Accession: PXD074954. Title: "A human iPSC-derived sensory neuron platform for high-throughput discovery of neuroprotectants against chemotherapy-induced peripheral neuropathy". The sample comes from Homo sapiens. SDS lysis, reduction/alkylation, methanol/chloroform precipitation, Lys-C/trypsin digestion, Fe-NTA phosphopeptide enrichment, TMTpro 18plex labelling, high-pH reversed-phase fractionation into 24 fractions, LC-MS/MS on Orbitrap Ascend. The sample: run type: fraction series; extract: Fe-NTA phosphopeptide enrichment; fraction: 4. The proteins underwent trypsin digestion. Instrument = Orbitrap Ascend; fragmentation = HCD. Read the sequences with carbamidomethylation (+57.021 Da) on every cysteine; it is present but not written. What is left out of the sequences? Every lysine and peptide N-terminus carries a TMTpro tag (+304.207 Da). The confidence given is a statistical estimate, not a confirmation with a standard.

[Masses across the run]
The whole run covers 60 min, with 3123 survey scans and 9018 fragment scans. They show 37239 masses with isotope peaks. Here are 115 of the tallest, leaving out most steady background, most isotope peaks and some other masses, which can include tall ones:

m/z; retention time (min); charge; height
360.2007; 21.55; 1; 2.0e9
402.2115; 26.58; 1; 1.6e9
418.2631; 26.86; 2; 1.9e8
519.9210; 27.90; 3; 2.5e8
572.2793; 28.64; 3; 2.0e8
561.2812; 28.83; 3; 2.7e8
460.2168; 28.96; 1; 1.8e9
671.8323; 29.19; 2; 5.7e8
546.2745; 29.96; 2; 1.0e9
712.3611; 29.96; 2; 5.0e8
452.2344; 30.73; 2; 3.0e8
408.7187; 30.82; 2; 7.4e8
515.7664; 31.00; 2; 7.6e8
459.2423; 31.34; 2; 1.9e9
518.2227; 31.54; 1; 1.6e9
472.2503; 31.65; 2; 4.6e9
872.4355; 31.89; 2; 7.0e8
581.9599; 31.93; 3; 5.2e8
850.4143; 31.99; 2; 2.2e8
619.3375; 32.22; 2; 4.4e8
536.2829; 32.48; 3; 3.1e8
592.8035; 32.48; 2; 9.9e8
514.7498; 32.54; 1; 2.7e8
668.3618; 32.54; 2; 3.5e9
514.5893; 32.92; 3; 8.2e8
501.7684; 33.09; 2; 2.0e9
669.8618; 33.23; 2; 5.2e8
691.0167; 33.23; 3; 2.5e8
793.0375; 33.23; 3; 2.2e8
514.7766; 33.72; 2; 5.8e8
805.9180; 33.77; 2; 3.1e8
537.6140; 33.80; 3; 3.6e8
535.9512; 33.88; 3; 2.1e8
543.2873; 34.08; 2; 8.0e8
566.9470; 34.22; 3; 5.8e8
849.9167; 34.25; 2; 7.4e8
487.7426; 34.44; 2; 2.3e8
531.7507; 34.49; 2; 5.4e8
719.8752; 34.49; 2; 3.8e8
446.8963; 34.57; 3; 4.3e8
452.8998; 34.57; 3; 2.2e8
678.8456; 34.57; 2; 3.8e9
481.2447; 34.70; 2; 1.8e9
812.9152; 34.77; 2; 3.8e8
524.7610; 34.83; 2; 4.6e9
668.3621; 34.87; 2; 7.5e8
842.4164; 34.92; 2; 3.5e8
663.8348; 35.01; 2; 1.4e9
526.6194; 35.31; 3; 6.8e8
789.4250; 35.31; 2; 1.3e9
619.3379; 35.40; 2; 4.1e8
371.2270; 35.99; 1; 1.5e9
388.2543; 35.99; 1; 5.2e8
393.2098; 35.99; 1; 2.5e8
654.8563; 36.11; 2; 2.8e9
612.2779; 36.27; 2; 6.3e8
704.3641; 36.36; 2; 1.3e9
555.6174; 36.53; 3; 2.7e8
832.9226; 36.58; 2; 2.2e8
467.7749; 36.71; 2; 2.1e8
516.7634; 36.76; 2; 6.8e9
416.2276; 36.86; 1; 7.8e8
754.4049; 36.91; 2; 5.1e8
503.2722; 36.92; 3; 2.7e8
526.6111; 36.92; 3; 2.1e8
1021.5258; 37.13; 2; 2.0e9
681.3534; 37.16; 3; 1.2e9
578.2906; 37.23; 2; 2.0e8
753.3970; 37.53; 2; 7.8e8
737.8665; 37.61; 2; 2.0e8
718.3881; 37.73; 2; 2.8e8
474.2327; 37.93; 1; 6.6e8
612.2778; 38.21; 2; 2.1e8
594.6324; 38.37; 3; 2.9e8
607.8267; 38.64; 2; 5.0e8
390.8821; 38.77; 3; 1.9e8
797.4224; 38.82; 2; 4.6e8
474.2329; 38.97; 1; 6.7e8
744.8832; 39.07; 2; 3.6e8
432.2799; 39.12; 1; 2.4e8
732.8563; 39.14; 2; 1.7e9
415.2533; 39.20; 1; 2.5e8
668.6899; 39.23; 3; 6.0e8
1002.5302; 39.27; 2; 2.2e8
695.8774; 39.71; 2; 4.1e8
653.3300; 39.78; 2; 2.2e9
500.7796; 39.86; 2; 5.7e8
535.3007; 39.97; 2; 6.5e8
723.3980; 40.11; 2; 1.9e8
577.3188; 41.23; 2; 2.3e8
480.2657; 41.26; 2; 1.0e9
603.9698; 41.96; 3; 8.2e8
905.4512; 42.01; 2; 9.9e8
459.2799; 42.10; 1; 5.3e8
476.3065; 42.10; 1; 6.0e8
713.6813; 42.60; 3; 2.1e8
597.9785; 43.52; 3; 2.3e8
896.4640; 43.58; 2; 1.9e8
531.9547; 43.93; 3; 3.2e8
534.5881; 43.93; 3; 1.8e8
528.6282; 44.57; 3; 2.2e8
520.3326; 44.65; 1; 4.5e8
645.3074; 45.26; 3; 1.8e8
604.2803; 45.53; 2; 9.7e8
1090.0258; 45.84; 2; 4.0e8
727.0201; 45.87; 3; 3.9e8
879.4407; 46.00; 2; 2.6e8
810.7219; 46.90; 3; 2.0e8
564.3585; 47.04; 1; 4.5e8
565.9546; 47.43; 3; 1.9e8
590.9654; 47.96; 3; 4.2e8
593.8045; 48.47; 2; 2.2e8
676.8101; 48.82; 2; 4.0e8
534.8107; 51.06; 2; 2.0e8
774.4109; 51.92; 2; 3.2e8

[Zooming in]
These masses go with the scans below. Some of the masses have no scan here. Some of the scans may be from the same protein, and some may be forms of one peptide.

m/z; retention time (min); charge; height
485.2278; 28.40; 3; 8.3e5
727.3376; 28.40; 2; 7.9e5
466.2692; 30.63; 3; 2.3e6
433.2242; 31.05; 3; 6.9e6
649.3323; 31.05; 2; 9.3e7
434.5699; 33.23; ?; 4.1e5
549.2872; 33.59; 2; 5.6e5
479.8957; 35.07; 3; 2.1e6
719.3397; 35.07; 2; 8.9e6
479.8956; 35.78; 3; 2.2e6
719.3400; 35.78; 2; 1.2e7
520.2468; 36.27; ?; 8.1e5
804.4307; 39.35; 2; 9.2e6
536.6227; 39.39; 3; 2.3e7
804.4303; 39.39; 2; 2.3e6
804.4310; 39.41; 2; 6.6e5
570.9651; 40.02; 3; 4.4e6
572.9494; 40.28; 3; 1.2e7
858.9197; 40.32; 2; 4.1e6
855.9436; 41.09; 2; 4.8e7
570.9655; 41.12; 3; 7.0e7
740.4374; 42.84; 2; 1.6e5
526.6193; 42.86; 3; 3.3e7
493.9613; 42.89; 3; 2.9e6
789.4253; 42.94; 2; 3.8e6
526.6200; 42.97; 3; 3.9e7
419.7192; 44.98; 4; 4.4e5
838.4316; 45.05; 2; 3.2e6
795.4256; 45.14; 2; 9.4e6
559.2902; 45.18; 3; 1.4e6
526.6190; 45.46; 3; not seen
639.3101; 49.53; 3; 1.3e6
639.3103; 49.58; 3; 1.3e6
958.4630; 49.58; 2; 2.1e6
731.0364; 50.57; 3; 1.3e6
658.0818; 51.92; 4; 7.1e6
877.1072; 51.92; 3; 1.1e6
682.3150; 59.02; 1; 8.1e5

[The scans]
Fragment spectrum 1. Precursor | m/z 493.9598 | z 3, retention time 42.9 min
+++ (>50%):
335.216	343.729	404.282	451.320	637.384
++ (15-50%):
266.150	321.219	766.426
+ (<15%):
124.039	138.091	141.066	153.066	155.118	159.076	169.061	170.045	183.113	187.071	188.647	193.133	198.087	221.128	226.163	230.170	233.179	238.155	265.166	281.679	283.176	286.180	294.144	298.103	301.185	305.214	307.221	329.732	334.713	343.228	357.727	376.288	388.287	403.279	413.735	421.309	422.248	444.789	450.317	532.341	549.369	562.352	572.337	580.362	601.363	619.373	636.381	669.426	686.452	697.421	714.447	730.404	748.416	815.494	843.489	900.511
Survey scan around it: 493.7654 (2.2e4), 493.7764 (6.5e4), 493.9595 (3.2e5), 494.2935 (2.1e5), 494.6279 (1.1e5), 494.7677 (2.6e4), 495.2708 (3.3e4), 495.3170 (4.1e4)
Assignments: 404.282 b1, 637.384 y3, 451.320 y1, 766.426 y4, 532.341 b2, 748.416 y4-18, 376.288 a1, 714.447 b4, 305.214 tag ion, 580.362 y2, 155.118 internal-S[Dehydrated]L-28, 686.452 a4, 843.489 b5, 281.679 y2-18^2+, 697.421 b4-17, 159.076 internal-EG-28, 187.071 internal-EG, 619.373 y3-18, 601.363 b3, 562.352 y2-18, 900.511 b6, 169.061 internal-EG-18, 815.494 a5, 198.087 internal-QS[Dehydrated], 226.163 y1^2+, 183.113 internal-S[Dehydrated]L
Assignment: VQS[Dehydrated]LEGEK
Confidence: probable
Source protein: Microtubule-associated protein 1B (MAP1B, P46821)

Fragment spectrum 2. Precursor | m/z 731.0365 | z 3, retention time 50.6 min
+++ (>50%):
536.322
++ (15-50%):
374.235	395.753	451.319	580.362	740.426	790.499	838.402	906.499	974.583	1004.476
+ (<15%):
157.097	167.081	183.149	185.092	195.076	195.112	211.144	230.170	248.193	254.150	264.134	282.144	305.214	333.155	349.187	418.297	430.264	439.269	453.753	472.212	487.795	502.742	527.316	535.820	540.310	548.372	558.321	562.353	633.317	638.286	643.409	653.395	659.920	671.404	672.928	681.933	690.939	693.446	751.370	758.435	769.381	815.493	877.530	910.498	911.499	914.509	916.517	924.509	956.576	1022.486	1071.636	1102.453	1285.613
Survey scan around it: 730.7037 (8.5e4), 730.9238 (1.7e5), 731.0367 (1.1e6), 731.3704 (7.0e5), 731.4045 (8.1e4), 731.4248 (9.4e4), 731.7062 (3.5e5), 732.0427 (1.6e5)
Assignments: 536.322 y7^2+, 790.499 y4, 974.583 y6, 580.362 y2, 838.402 b5-98, 451.319 y1, 395.753 y4^2+, 877.530 y5, 282.144 internal-PSP, 167.081 internal-PS-18, 183.149 internal-PL-28, 693.446 y3, 751.370 b4-18, 1102.453 b7-18, 1071.636 y7, 638.286 b3-18, 264.134 internal-PSP-18, 157.097 internal-PS-28, 671.404 b4-98, 487.795 y6^2+, 1022.486 b7-98, 472.212 b1, 305.214 tag ion, 558.321 b3-98, 211.144 internal-PL, 527.316 y7-18^2+, 769.381 b4, 430.264 y5-18^2+, 185.092 internal-PS, 439.269 y5^2+, 195.112 internal-PP, 562.353 y2-18, 956.576 y6-18
Assignment: S[Phospho]PSLS[Phospho]PSPPSPLEK
Confidence: uncertain
Alternatives: S[Phospho]PSLSPS[Phospho]PPSPLEK [uncertain]
These differ only in where the modification sits.
Source protein: Microtubule-associated protein 1B (MAP1B, P46821)

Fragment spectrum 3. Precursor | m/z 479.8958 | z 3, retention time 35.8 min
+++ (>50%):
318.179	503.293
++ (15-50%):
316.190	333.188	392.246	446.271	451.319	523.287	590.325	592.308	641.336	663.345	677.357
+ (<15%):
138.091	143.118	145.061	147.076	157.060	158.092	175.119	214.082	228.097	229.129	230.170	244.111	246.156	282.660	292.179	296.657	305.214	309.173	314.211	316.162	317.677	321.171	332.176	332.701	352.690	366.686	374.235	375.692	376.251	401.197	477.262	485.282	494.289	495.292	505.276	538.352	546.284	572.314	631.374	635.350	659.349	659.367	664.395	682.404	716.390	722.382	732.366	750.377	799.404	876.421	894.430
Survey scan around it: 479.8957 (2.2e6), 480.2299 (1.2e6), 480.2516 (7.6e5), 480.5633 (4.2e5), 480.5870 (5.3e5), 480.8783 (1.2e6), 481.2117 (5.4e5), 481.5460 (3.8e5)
Assignments: 503.293 y5, 590.325 y6, 333.188 y3, 392.246 b1, 677.357 y7, 663.345 b4-98, 592.308 b3-98, 523.287 b2, 446.271 y4, 175.119 y1, 750.377 b5-98, 894.430 b7-98, 158.092 y1-17, 246.156 y2, 316.162 y3-17, 305.214 tag ion, 572.314 y6-18, 495.292 a2, 659.349 y7-18, 229.129 y2-17, 505.276 b2-18, 485.282 y5-18, 145.061 internal-SG
Assignment: SMS[Phospho]ASSGLSAR
Confidence: secure
Source protein: Serine/threonine-protein kinase MRCK alpha (CDC42BPA, Q5VT25)

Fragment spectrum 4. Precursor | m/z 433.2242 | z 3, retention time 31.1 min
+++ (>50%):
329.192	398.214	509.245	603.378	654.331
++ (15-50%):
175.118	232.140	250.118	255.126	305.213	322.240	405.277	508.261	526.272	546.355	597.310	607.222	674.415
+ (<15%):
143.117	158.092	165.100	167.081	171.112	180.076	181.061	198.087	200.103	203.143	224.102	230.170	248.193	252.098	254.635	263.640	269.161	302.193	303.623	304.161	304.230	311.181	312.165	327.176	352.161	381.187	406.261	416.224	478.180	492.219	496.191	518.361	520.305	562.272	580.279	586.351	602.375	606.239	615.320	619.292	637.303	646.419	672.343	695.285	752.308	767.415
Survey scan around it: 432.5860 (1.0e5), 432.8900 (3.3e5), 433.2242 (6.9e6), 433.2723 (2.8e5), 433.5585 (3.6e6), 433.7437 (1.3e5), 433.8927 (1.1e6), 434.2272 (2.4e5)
Assignments: 329.192 y3, 603.378 b3, 654.331 y7-98, 398.214 y4-98, 526.272 y5-98, 405.277 a1, 597.310 y6-98, 175.118 y1, 305.213 tag ion, 232.140 y2, 546.355 b2, 674.415 b4, 607.222 y5-17, 586.351 b3-17, 767.415 y8-98, 752.308 y7, 496.191 y4, 312.165 y3-17, 158.092 y1-17, 303.623 y5-18^2+, 518.361 a2, 695.285 y6, 646.419 a4, 606.239 y5-18, 165.100 y3^2+, 311.181 y3-18, 263.640 y5-98^2+, 200.103 internal-AQ, 143.117 internal-LG-28, 171.112 internal-LG, 478.180 y4-18
Assignment: QLGAQS[Phospho]PGR
Confidence: secure
Source protein: Microtubule-associated protein 1B (MAP1B, P46821) (or a close relative)

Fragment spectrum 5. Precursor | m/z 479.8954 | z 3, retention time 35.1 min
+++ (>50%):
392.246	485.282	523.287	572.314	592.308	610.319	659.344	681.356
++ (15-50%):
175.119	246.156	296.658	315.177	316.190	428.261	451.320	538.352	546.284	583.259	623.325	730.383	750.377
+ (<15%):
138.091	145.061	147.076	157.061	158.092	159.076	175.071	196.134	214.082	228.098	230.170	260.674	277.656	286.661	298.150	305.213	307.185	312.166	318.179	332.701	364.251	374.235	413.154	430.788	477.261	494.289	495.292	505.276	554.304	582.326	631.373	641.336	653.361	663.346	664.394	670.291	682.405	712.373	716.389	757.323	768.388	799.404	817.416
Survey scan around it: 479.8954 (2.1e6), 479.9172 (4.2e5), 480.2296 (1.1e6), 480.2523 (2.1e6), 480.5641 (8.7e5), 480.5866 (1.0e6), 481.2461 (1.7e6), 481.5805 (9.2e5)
Same precursor as scan 3. A modification may sit on another residue here, which would move the fragments between the two sites. Shared peaks include scan 3's b1, b2, y1 and y2.
Assignments: 485.282 y5-98, 610.319 b3, 592.308 b3-18, 572.314 y6-98, 659.344 y7-98, 392.246 b1, 523.287 b2, 681.356 b4, 428.261 y4-98, 315.177 y3-98, 246.156 y2, 750.377 b5-18, 175.119 y1, 583.259 y5, 730.383 y8-98, 670.291 y6, 653.361 a4, 147.076 internal-SS-28, 582.326 a3, 663.346 b4-18, 757.323 y7, 495.292 a2, 413.154 y3, 305.213 tag ion, 157.061 internal-SS-18, 768.388 b5, 505.276 b2-18, 817.416 y9-98, 175.071 internal-SS, 159.076 internal-SA, 286.661 y6-98^2+, 158.092 y1-17, 145.061 internal-SG, 364.251 a1
Assignment: SMSASSGLS[Phospho]AR
Confidence: secure
Source protein: Serine/threonine-protein kinase MRCK alpha (CDC42BPA, Q5VT25)

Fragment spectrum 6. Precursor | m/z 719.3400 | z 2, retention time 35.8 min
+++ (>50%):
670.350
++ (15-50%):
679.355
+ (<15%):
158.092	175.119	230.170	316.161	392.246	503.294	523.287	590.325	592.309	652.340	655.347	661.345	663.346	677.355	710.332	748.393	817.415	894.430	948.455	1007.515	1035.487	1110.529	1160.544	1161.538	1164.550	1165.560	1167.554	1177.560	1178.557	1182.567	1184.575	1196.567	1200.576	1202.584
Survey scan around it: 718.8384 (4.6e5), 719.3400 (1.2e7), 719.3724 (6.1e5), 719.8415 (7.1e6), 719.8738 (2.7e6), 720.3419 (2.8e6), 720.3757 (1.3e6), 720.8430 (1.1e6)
The same neutral mass as scan 3, in a different charge state and at about the same time. Recurring here: scan 3's b1, b2, y1, y5, y6 and y7.
Assignments: 670.350 parent-98^2+, 748.393 y8, 175.119 y1, 592.309 b3-98, 710.332 parent-18^2+, 894.430 b7-98, 948.455 y10-98, 817.415 y9-98, 677.355 y7, 392.246 b1, 158.092 y1-17, 1007.515 b8-98, 590.325 y6, 316.161 y3-17, 663.346 b4-98, 503.294 y5, 523.287 b2
Assignment: SMS[Phospho]ASSGLSAR
Confidence: secure
Source protein: Serine/threonine-protein kinase MRCK alpha (CDC42BPA, Q5VT25)

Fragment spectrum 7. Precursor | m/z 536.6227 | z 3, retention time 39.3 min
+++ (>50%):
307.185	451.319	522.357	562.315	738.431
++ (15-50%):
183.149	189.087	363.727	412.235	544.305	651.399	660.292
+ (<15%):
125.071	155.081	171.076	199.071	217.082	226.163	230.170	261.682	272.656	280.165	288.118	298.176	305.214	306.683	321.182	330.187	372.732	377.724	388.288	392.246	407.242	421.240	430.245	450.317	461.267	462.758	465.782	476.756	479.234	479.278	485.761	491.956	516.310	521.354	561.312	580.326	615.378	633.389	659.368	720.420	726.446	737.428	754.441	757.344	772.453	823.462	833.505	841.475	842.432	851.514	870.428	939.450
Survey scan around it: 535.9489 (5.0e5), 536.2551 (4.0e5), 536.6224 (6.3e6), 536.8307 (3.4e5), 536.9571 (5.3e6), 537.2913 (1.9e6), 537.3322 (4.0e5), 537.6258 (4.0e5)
Assignments: 562.315 b3-98, 522.357 y2, 738.431 y4, 451.319 y1, 651.399 y3, 660.292 b3, 189.087 internal-SE-28, 392.246 b1, 217.082 internal-SE, 870.428 b5, 659.368 b4-98, 633.389 y3-18, 720.420 y4-18, 305.214 tag ion, 757.344 b4, 461.267 b2-18, 479.278 b2, 298.176 internal-PLS, 842.432 a5, 226.163 y1^2+, 851.514 y5, 199.071 internal-SE-18, 939.450 b6-18, 280.165 internal-PLS-18, 288.118 internal-SEA, 772.453 b5-98, 516.310 y7-98^2+, 465.782 y6-18^2+, 833.505 y5-18, 261.682 y2^2+
Assignment: SST[Phospho]PLSEAK
Confidence: secure
Source protein: Microtubule-associated protein 1B (MAP1B, P46821)

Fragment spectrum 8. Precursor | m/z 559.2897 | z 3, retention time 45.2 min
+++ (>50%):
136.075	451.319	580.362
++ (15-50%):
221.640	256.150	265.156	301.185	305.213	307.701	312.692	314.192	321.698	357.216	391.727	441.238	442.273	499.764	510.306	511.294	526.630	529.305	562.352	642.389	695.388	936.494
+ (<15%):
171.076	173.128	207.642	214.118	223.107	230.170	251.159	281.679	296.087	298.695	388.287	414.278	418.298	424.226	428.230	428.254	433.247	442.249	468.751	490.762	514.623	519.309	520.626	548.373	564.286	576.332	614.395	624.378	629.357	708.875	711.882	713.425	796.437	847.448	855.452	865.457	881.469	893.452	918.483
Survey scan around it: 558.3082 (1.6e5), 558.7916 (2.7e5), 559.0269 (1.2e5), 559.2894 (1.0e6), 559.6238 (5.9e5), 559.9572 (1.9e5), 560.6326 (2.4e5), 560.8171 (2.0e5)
Assignments: 451.319 y1, 580.362 y2, 529.305 b2, 265.156 b2^2+, 695.388 y3, 526.630 parent-98^3+, 442.273 b1, 256.150 b2-18^2+, 642.389 b3, 936.494 y6-98, 562.352 y2-18, 357.216 b4^2+, 499.764 b7-98^2+, 312.692 b3-18^2+, 221.640 b1^2+, 511.294 b2-18, 391.727 b5-98^2+, 321.698 b3^2+, 305.213 tag ion, 865.457 y5-98, 713.425 b4, 624.378 b3-18, 796.437 y4, 281.679 y2-18^2+, 468.751 y6-98^2+, 564.286 b8-98^2+, 414.278 a1, 614.395 a3, 442.249 b6-98^2+
Assignment: HSLAS[Phospho]TDEK
Confidence: secure
Source protein: Prolow-density lipoprotein receptor-related protein 1 (LRP1, Q07954)

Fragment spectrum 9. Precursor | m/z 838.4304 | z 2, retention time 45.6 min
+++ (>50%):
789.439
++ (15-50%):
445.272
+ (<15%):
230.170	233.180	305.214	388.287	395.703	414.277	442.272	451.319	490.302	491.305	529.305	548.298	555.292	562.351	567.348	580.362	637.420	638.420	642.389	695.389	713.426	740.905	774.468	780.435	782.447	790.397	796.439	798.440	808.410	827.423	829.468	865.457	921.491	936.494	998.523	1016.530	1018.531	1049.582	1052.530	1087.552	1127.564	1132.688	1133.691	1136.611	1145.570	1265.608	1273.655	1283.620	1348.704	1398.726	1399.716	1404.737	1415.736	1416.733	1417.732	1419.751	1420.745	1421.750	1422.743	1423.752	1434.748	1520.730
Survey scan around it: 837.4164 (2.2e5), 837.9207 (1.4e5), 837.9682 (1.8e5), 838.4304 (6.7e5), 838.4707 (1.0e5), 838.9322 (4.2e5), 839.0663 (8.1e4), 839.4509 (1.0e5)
The same neutral mass as scan 8, in a different charge state and at about the same time. Shared peaks include scan 8's b1, b2, b3, b4, y1, y2, y3 and y4.
Assignments: 789.439 parent-98^2+, 442.272 b1, 451.319 y1, 1136.611 y8-98, 936.494 y6-98, 713.426 b4, 580.362 y2, 998.523 b7-98, 305.214 tag ion, 529.305 b2, 642.389 b3, 1049.582 y7-98, 782.447 b5-98, 865.457 y5-98, 1127.564 b8-98, 414.277 a1, 796.439 y4, 562.351 y2-18, 695.389 y3
Assignment: HSLAS[Phospho]TDEK
Confidence: probable
Source protein: Prolow-density lipoprotein receptor-related protein 1 (LRP1, Q07954)

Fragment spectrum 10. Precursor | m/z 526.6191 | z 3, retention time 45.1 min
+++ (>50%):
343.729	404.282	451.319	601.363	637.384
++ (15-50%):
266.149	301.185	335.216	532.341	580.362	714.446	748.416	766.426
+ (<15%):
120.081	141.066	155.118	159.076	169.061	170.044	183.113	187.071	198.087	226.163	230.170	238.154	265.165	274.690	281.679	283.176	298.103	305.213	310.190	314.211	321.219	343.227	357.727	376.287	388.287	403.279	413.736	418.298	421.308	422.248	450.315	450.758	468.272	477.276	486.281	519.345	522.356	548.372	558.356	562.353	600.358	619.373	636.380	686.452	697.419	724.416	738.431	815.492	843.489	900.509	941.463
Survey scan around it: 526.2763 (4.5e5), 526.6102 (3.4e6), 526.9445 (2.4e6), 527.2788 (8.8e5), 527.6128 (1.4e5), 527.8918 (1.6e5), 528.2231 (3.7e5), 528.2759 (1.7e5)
Relative to scan 1, this peptide measures about 97.98 Da heavier. The peaks in common include scan 1's b1, b2, y1, y1^2+, y2, y3 and y4. Shifted by that mass: that scan's b5 to 941.463.
Assignments: 451.319 y1, 637.384 y3, 601.363 b3-98, 404.282 b1, 714.446 b4-98, 766.426 y4, 580.362 y2, 748.416 y4-18, 532.341 b2, 843.489 b5-98, 305.213 tag ion, 281.679 y2-18^2+, 187.071 internal-EG, 376.287 a1, 159.076 internal-EG-28, 619.373 y3-18, 900.509 b6-98, 562.353 y2-18, 169.061 internal-EG-18, 941.463 b5, 310.190 y3-18^2+, 226.163 y1^2+
Assignment: VQS[Phospho]LEGEK
Confidence: secure
Source protein: Microtubule-associated protein 1B (MAP1B, P46821)

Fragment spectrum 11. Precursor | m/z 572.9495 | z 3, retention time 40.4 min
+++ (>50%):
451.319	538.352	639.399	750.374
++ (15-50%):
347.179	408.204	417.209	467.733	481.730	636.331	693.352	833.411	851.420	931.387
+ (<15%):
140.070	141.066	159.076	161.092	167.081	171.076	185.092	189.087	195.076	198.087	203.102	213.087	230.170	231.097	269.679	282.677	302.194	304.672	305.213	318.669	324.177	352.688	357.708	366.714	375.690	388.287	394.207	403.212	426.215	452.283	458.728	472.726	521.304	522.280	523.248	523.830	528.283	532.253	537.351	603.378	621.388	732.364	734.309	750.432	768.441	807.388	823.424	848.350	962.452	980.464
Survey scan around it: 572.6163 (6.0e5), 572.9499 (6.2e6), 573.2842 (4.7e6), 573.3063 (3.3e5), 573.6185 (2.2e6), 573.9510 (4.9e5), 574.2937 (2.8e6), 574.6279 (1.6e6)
Assignments: 538.352 y2, 451.319 y1, 639.399 y3, 750.374 b5-98, 636.331 b3-98, 693.352 b4-98, 931.387 b6-18, 851.420 b6-98, 213.087 internal-TE-18, 848.350 b5, 980.464 b7-98, 768.441 y4, 750.432 y4-18, 231.097 internal-TE, 305.213 tag ion, 269.679 y2^2+, 452.283 b1, 141.066 internal-GT-18, 203.102 internal-TE-28, 521.304 b2-98, 161.092 internal-TS-28, 171.076 internal-TS-18, 734.309 b3, 621.388 y3-18, 189.087 internal-TS, 159.076 internal-GT
Assignment: FS[Phospho]DGGTETSK
Confidence: secure
Source protein: Capping protein-inhibiting regulator of actin dynamics (CRACD, Q6ZU35)

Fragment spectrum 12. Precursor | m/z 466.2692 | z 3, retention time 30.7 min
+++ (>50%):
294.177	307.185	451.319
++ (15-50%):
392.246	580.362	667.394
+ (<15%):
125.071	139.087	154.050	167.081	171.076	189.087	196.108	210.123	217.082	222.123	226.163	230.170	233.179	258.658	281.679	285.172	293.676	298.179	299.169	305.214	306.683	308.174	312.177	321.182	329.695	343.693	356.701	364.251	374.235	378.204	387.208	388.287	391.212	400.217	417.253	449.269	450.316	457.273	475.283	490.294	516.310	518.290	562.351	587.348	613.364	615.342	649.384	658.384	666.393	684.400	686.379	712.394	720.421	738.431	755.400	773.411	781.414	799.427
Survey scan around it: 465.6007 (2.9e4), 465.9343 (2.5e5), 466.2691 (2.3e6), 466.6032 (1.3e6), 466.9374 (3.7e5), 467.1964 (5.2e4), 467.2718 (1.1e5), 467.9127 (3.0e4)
Assignments: -
Assignment: unidentified

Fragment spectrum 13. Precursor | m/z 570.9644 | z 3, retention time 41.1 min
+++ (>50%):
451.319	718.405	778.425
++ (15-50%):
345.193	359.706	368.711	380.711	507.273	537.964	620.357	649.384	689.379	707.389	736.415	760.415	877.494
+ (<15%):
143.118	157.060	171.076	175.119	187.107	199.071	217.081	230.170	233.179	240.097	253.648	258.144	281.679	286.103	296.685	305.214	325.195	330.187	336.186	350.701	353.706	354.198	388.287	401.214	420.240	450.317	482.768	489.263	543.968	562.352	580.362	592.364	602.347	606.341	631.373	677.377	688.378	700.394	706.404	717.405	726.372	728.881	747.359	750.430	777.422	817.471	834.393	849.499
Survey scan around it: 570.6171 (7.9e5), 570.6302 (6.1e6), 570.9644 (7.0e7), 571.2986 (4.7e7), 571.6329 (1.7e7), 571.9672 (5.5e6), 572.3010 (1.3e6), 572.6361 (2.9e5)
Assignments: 778.425 b5, 451.319 y1, 689.379 b4-18, 736.415 y4-98, 707.389 b4, 368.711 y4-98^2+, 877.494 b6, 760.415 b5-18, 507.273 b2, 649.384 y3-98, 620.357 b3, 580.362 y2, 750.430 a5, 420.240 b1, 305.214 tag ion, 562.352 y2-18, 325.195 y3-98^2+, 747.359 y3, 592.364 a3, 834.393 y4, 602.347 b3-18, 489.263 b2-18, 187.107 internal-VS, 258.144 internal-SAV, 281.679 y2-18^2+, 849.499 a6
Assignment: DSISAVSS[Phospho]EK
Confidence: secure
Source protein: Microtubule-associated protein 1B (MAP1B, P46821)

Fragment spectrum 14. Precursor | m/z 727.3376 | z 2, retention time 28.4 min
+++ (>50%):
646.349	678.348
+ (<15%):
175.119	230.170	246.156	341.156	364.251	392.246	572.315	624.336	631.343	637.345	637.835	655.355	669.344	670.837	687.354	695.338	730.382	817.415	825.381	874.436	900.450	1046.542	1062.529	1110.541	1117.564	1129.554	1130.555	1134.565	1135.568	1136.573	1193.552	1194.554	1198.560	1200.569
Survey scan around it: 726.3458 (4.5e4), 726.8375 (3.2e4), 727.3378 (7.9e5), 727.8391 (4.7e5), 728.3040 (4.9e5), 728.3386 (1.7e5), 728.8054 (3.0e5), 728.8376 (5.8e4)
Assignments: 678.348 parent-98^2+, 246.156 y2, 175.119 y1, 695.338 parent-64^2+, 1110.541 b9-98, 730.382 y8-98, 364.251 a1, 392.246 b1, 817.415 y9-98, 572.315 y6-98
Assignment: SM[Oxidation]SASSGLS[Phospho]AR
Confidence: uncertain
Alternatives: SM[Oxidation]SASS[Phospho]GLSAR [uncertain]; SM[Oxidation]SAS[Phospho]SGLSAR [outside chance]
These differ only in where the modification sits.
Source protein: Serine/threonine-protein kinase MRCK alpha (CDC42BPA, Q5VT25)

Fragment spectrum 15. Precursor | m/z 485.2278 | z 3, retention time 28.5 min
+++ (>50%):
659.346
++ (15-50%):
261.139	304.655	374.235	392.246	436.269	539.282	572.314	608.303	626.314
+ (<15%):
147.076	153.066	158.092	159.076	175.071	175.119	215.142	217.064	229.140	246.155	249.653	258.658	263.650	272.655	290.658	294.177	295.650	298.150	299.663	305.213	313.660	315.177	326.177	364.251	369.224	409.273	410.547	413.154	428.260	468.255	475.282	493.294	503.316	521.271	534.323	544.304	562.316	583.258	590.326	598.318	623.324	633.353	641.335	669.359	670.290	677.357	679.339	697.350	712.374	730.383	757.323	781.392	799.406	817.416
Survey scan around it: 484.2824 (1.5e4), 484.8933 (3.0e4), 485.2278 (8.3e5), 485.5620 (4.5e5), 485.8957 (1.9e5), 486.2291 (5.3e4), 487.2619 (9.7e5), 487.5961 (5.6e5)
Against scan 3, this peptide measures about 16.00 Da heavier. Recurring here: scan 3's b1, y1 and y2. Moved by the same mass: scan 3's b2 to 539.282.
Assignments: 659.346 y7-98, 626.314 b3, 572.314 y6-98, 608.303 b3-18, 539.282 b2, 392.246 b1, 757.323 y7, 175.119 y1, 246.155 y2, 428.260 y4-98, 697.350 b4, 562.316 b3-64, 670.290 y6, 730.383 y8-98, 305.213 tag ion, 583.258 y5, 817.416 y9-98, 315.177 y3-98, 475.282 b2-64, 598.318 a3, 633.353 b4-64, 159.076 internal-SA, 413.154 y3, 158.092 y1-17, 521.271 b2-18, 669.359 a4, 175.071 internal-SS, 147.076 internal-SS-28, 364.251 a1, 679.339 b4-18
Assignment: SM[Oxidation]SASSGLS[Phospho]AR
Confidence: secure
Source protein: Serine/threonine-protein kinase MRCK alpha (CDC42BPA, Q5VT25)

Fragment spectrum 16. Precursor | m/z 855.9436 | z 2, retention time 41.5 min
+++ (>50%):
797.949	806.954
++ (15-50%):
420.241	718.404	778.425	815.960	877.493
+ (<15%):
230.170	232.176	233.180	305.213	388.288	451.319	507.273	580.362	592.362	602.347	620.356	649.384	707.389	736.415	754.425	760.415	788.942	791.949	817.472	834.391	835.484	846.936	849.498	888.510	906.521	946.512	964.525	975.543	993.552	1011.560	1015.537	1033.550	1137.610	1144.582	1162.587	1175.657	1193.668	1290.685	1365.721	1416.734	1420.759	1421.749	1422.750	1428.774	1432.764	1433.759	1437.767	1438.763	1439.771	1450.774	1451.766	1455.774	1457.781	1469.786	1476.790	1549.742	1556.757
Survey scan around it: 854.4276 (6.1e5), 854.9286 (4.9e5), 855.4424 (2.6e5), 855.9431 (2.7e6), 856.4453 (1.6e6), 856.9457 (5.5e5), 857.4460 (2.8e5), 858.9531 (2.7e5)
Same neutral mass as scan 13, in a different charge state and at about the same time. Shared peaks include scan 13's b2, b3, b4, b5, b6, y1, y2 and y4.
Assignments: 806.954 parent-98^2+, 877.493 b6, 420.241 b1, 778.425 b5, 736.415 y4-98, 620.356 b3, 451.319 y1, 507.273 b2, 707.389 b4, 580.362 y2, 993.552 y7-98, 649.384 y3-98, 1162.587 b9-98, 305.213 tag ion, 846.936 parent-18^2+, 964.525 b7, 1193.668 y9-98, 760.415 b5-18, 592.362 a3, 835.484 y5-98, 1033.550 b8-98, 946.512 b7-18, 602.347 b3-18, 849.498 a6, 906.521 y6-98, 834.391 y4
Assignment: DSISAVSS[Phospho]EK
Confidence: secure
Source protein: Microtubule-associated protein 1B (MAP1B, P46821)

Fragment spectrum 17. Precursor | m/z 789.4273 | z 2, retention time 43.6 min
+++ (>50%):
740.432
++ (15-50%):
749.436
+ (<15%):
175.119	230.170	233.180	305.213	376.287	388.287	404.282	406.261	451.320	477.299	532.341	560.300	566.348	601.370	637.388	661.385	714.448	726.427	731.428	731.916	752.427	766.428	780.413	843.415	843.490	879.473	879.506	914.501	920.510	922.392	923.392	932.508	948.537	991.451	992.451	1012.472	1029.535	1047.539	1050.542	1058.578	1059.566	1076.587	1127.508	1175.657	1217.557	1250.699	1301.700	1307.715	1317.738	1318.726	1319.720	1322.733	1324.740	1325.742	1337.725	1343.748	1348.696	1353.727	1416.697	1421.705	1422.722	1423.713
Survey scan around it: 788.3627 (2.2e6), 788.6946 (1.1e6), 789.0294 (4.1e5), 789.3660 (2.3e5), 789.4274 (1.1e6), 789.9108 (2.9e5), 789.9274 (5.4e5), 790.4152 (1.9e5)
Same neutral mass as scan 10, in a different charge state. Recurring here: scan 10's b1, b2, y1, y3 and y4.
Assignments: 740.432 parent-98^2+, 451.320 y1, 404.282 b1, 637.388 y3, 305.213 tag ion, 1076.587 y7-98, 532.341 b2, 780.413 parent-18^2+, 948.537 y6-98, 843.490 b5-98, 766.428 y4, 376.287 a1, 879.506 y5, 714.448 b4-98
Assignment: VQS[Phospho]LEGEK
Confidence: secure
Source protein: Microtubule-associated protein 1B (MAP1B, P46821)

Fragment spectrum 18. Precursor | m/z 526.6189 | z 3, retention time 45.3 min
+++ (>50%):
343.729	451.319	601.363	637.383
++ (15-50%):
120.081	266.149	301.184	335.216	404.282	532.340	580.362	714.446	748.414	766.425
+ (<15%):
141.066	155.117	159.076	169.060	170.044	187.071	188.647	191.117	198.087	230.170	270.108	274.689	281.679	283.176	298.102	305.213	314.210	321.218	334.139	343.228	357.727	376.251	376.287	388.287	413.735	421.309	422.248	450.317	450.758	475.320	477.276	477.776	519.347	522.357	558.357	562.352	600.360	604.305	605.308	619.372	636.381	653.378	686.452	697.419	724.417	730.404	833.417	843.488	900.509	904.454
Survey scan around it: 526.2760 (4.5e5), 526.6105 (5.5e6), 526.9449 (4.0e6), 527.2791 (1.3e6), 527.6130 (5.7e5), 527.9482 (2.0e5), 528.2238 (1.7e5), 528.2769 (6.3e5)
Same precursor as scan 10 and at about the same time. Shared peaks include scan 10's b1, b2, y1, y2, y3 and y4.
Assignments: 637.383 y3, 451.319 y1, 601.363 b3-98, 404.282 b1, 714.446 b4-98, 766.425 y4, 580.362 y2, 748.414 y4-18, 532.340 b2, 281.679 y2-18^2+, 843.488 b5-98, 187.071 internal-EG, 305.213 tag ion, 159.076 internal-EG-28, 619.372 y3-18, 376.287 a1, 900.509 b6-98, 169.060 internal-EG-18, 562.352 y2-18
Assignment: VQS[Phospho]LEGEK
Confidence: secure
Source protein: Microtubule-associated protein 1B (MAP1B, P46821)

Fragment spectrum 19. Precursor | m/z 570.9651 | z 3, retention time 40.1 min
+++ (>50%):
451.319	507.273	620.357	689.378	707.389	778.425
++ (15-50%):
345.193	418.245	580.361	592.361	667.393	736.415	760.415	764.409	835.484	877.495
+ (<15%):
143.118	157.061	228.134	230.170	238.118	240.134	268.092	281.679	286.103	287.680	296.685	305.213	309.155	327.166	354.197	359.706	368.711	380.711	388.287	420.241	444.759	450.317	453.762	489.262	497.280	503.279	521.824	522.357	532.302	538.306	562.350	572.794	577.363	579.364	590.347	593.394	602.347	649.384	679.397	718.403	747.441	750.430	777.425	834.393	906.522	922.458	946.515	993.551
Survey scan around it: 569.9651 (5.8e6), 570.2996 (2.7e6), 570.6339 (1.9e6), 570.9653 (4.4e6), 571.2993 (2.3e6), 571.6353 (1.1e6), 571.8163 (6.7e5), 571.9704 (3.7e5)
Same neutral mass as scan 16, in a different charge state. A modification may sit on another residue here, which would move the fragments between the two sites. The peaks in common include that scan's b2, b3, b4, b5, b6, y1, y2 and y4.
Assignments: 778.425 b5, 451.319 y1, 707.389 b4, 689.378 b4-18, 507.273 b2, 620.357 b3, 580.361 y2, 736.415 y4-98, 760.415 b5-18, 835.484 y5-98, 418.245 y5-98^2+, 667.393 y3, 877.495 b6, 592.361 a3, 420.241 b1, 368.711 y4-98^2+, 562.350 y2-18, 750.430 a5, 906.522 y6-98, 834.393 y4, 305.213 tag ion, 538.306 parent-98^3+, 281.679 y2-18^2+, 993.551 y7-98, 497.280 y7-98^2+, 489.262 b2-18, 453.762 y6-98^2+, 602.347 b3-18, 679.397 a4, 946.515 b7-98, 649.384 y3-18
Assignment: DSISAVS[Phospho]SEK
Confidence: secure
Source protein: Microtubule-associated protein 1B (MAP1B, P46821)

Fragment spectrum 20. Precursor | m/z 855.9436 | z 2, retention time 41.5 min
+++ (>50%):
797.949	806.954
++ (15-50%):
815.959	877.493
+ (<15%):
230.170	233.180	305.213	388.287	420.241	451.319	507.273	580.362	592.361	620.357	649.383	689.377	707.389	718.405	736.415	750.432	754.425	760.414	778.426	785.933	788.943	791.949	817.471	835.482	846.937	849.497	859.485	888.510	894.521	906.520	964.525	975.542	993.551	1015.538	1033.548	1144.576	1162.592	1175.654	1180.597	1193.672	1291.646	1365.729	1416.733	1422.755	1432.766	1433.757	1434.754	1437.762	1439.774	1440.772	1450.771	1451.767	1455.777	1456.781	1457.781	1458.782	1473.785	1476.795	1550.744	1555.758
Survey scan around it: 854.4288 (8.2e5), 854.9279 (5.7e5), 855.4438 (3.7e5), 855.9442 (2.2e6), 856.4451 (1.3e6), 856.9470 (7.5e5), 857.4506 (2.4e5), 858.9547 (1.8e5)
Same precursor as scan 16 and at about the same time. Recurring here: scan 16's b2, b3, b4, b5, b6, b7, y1 and y2.
Assignments: 806.954 parent-98^2+, 877.493 b6, 778.426 b5, 420.241 b1, 736.415 y4-98, 451.319 y1, 620.357 b3, 707.389 b4, 964.525 b7, 580.362 y2, 507.273 b2, 649.383 y3-98, 305.213 tag ion, 993.551 y7-98, 1033.548 b8-98, 846.937 parent-18^2+, 760.414 b5-18, 1162.592 b9-98, 592.361 a3, 750.432 a5, 1193.672 y9-98, 1291.646 y9, 906.520 y6-98, 835.482 y5-98, 689.377 b4-18, 859.485 b6-18, 849.497 a6
Assignment: DSISAVSS[Phospho]EK
Confidence: secure
Source protein: Microtubule-associated protein 1B (MAP1B, P46821)

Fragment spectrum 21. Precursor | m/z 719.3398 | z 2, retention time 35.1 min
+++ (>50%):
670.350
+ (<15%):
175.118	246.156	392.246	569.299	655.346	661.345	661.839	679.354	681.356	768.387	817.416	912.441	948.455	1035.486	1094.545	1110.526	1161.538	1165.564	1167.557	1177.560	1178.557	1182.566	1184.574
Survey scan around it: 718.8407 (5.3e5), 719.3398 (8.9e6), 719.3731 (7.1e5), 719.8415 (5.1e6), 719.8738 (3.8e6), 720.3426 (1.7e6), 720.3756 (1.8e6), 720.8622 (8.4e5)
Same neutral mass as scan 3, in a different charge state. A modification may sit on another residue here, which would move the fragments between the two sites. The peaks in common include scan 3's b1, y1 and y2.
Assignments: 670.350 parent-98^2+, 246.156 y2, 175.118 y1, 1094.545 b9-98, 948.455 y10-98, 768.387 b5, 392.246 b1, 681.356 b4, 912.441 b7, 817.416 y9-98
Assignment: SMSASSGLS[Phospho]AR
Confidence: probable
Alternatives: SMSASS[Phospho]GLSAR [outside chance]
These differ only in where the modification sits.
Source protein: Serine/threonine-protein kinase MRCK alpha (CDC42BPA, Q5VT25)

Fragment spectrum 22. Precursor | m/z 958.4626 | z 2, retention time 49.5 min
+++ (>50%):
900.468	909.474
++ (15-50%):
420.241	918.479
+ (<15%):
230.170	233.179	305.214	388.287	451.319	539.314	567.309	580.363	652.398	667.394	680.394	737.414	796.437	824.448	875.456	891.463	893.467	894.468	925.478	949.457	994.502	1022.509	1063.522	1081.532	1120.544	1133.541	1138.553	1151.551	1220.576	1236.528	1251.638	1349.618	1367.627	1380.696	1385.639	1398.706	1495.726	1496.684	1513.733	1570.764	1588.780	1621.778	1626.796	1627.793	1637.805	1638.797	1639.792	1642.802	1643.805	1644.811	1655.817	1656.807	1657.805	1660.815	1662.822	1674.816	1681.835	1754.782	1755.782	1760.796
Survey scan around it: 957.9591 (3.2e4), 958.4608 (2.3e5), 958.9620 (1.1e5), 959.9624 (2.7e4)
Assignments: 909.474 parent-98^2+, 420.241 b1, 680.394 b3, 451.319 y1, 567.309 b2, 667.394 y3, 737.414 b4, 1138.553 y8-98, 1398.706 y10-98, 925.478 y5, 796.437 y4, 893.467 b6-98, 949.457 parent-18^2+, 994.502 y6-98, 305.214 tag ion, 824.448 b5, 1349.618 y9, 652.398 a3, 1367.627 b10-98, 580.363 y2, 1022.509 b7-98, 1081.532 y7-98, 1151.551 b8-98, 1496.684 y10, 539.314 a2, 1251.638 y9-98, 1236.528 y8
Assignment: DFLGSS[Phospho]EESEK
Confidence: secure
Source protein: Lethal(2) giant larvae protein homolog 1 (LLGL1, Q15334)

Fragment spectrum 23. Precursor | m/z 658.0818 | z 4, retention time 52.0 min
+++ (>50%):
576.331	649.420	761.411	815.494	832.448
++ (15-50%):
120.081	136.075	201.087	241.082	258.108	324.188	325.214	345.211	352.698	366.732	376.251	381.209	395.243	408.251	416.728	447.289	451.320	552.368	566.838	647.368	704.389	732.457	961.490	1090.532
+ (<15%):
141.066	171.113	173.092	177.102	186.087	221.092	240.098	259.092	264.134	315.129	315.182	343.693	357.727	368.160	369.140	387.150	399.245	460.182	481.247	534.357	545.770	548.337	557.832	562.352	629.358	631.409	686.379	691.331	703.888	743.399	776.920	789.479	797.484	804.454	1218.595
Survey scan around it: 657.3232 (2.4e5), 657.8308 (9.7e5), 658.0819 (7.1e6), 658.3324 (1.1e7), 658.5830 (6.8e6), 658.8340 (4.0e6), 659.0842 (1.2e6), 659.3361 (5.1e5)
Assignments: 576.331 b3, 761.411 b6, 649.420 y3, 832.448 b7, 647.368 b4, 704.389 b5, 120.081 immonium F, 451.320 y1, 366.732 y4-98^2+, 732.457 y4-98, 325.214 y3^2+, 961.490 b8, 552.368 y2, 447.289 b2, 136.075 immonium Y, 376.251 b1, 1090.532 b9, 201.087 internal-AE, 241.082 internal-EE-18, 258.108 internal-EQ, 259.092 internal-EE, 369.140 internal-EEQ-18, 368.160 internal-YGF, 629.358 b4-18, 240.098 internal-EQ-18, 1218.595 b10, 631.409 y3-18, 481.247 internal-YGFL, 804.454 a7, 548.337 a3, 743.399 b6-18, 186.087 internal-AGG, 315.129 internal-EAGG, 686.379 b5-18, 387.150 internal-EEQ, 221.092 internal-YG, 173.092 internal-AE-28, 534.357 y2-18
Assignment: AAEAGGAEEQYGFLTT[Phospho]PTK
Confidence: secure
Source protein: Microtubule-associated protein 1B (MAP1B, P46821)

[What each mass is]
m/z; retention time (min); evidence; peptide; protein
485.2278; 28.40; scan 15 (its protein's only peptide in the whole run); SM[Oxidation]SASSGLS[Phospho]AR; CDC42BPA (rests on one peptide)
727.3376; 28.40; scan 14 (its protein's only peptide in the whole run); SM[Oxidation]SASSGLS[Phospho]AR (site uncertain); CDC42BPA (rests on one peptide)
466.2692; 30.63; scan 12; unknown; -
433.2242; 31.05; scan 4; QLGAQS[Phospho]PGR; MAP1B (or a close relative)
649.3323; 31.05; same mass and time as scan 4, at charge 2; QLGAQS[Phospho]PGR; MAP1B (or a close relative)
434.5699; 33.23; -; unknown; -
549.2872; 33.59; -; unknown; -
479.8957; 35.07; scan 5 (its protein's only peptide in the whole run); SMSASSGLS[Phospho]AR; CDC42BPA (rests on one peptide)
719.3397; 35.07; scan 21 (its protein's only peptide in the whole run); SMSASSGLS[Phospho]AR (site uncertain); CDC42BPA (rests on one peptide)
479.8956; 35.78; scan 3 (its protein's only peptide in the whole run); SMS[Phospho]ASSGLSAR; CDC42BPA (rests on one peptide)
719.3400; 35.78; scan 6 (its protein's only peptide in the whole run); SMS[Phospho]ASSGLSAR; CDC42BPA (rests on one peptide)
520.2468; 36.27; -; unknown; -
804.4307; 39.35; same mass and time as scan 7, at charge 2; SST[Phospho]PLSEAK; MAP1B
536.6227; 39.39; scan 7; SST[Phospho]PLSEAK; MAP1B
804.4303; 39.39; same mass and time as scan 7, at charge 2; SST[Phospho]PLSEAK; MAP1B
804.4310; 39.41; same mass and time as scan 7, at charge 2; SST[Phospho]PLSEAK; MAP1B
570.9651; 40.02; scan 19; DSISAVS[Phospho]SEK; MAP1B
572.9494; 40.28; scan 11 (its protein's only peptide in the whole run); FS[Phospho]DGGTETSK; CRACD (rests on one peptide)
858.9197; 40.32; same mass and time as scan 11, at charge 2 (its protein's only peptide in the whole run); FS[Phospho]DGGTETSK; CRACD (rests on one peptide)
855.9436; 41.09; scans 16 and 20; DSISAVSS[Phospho]EK; MAP1B
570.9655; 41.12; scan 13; DSISAVSS[Phospho]EK; MAP1B
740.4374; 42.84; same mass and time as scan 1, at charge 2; VQS[Dehydrated]LEGEK; MAP1B
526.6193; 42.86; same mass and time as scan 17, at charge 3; VQS[Phospho]LEGEK; MAP1B
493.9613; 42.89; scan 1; VQS[Dehydrated]LEGEK; MAP1B
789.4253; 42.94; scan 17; VQS[Phospho]LEGEK; MAP1B
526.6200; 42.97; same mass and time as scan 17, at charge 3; VQS[Phospho]LEGEK; MAP1B
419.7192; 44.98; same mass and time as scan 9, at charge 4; HSLAS[Phospho]TDEK; LRP1
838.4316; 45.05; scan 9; HSLAS[Phospho]TDEK; LRP1
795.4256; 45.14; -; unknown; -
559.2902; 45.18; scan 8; HSLAS[Phospho]TDEK; LRP1
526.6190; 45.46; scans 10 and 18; VQS[Phospho]LEGEK; MAP1B
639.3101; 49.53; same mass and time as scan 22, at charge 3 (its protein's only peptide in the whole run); DFLGSS[Phospho]EESEK; LLGL1 (rests on one peptide)
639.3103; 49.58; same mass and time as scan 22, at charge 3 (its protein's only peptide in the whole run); DFLGSS[Phospho]EESEK; LLGL1 (rests on one peptide)
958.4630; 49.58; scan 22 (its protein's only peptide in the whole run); DFLGSS[Phospho]EESEK; LLGL1 (rests on one peptide)
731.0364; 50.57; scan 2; S[Phospho]PSLS[Phospho]PSPPSPLEK (site uncertain); MAP1B
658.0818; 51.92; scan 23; AAEAGGAEEQYGFLTT[Phospho]PTK; MAP1B
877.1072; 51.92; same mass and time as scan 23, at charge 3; AAEAGGAEEQYGFLTT[Phospho]PTK; MAP1B
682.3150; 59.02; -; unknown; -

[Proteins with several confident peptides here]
- Scans 1, 2, 4, 7, 10, 13, 16, 17, 18, 19, 20 and 23: 6 peptides of Microtubule-associated protein 1B (MAP1B, P46821). These scans cover residues 742-750, 1052-1079, 1241-1250, 1256-1269 and 1770-1777 of its 2468 residues. 1 of the peptides could also come from a close relative.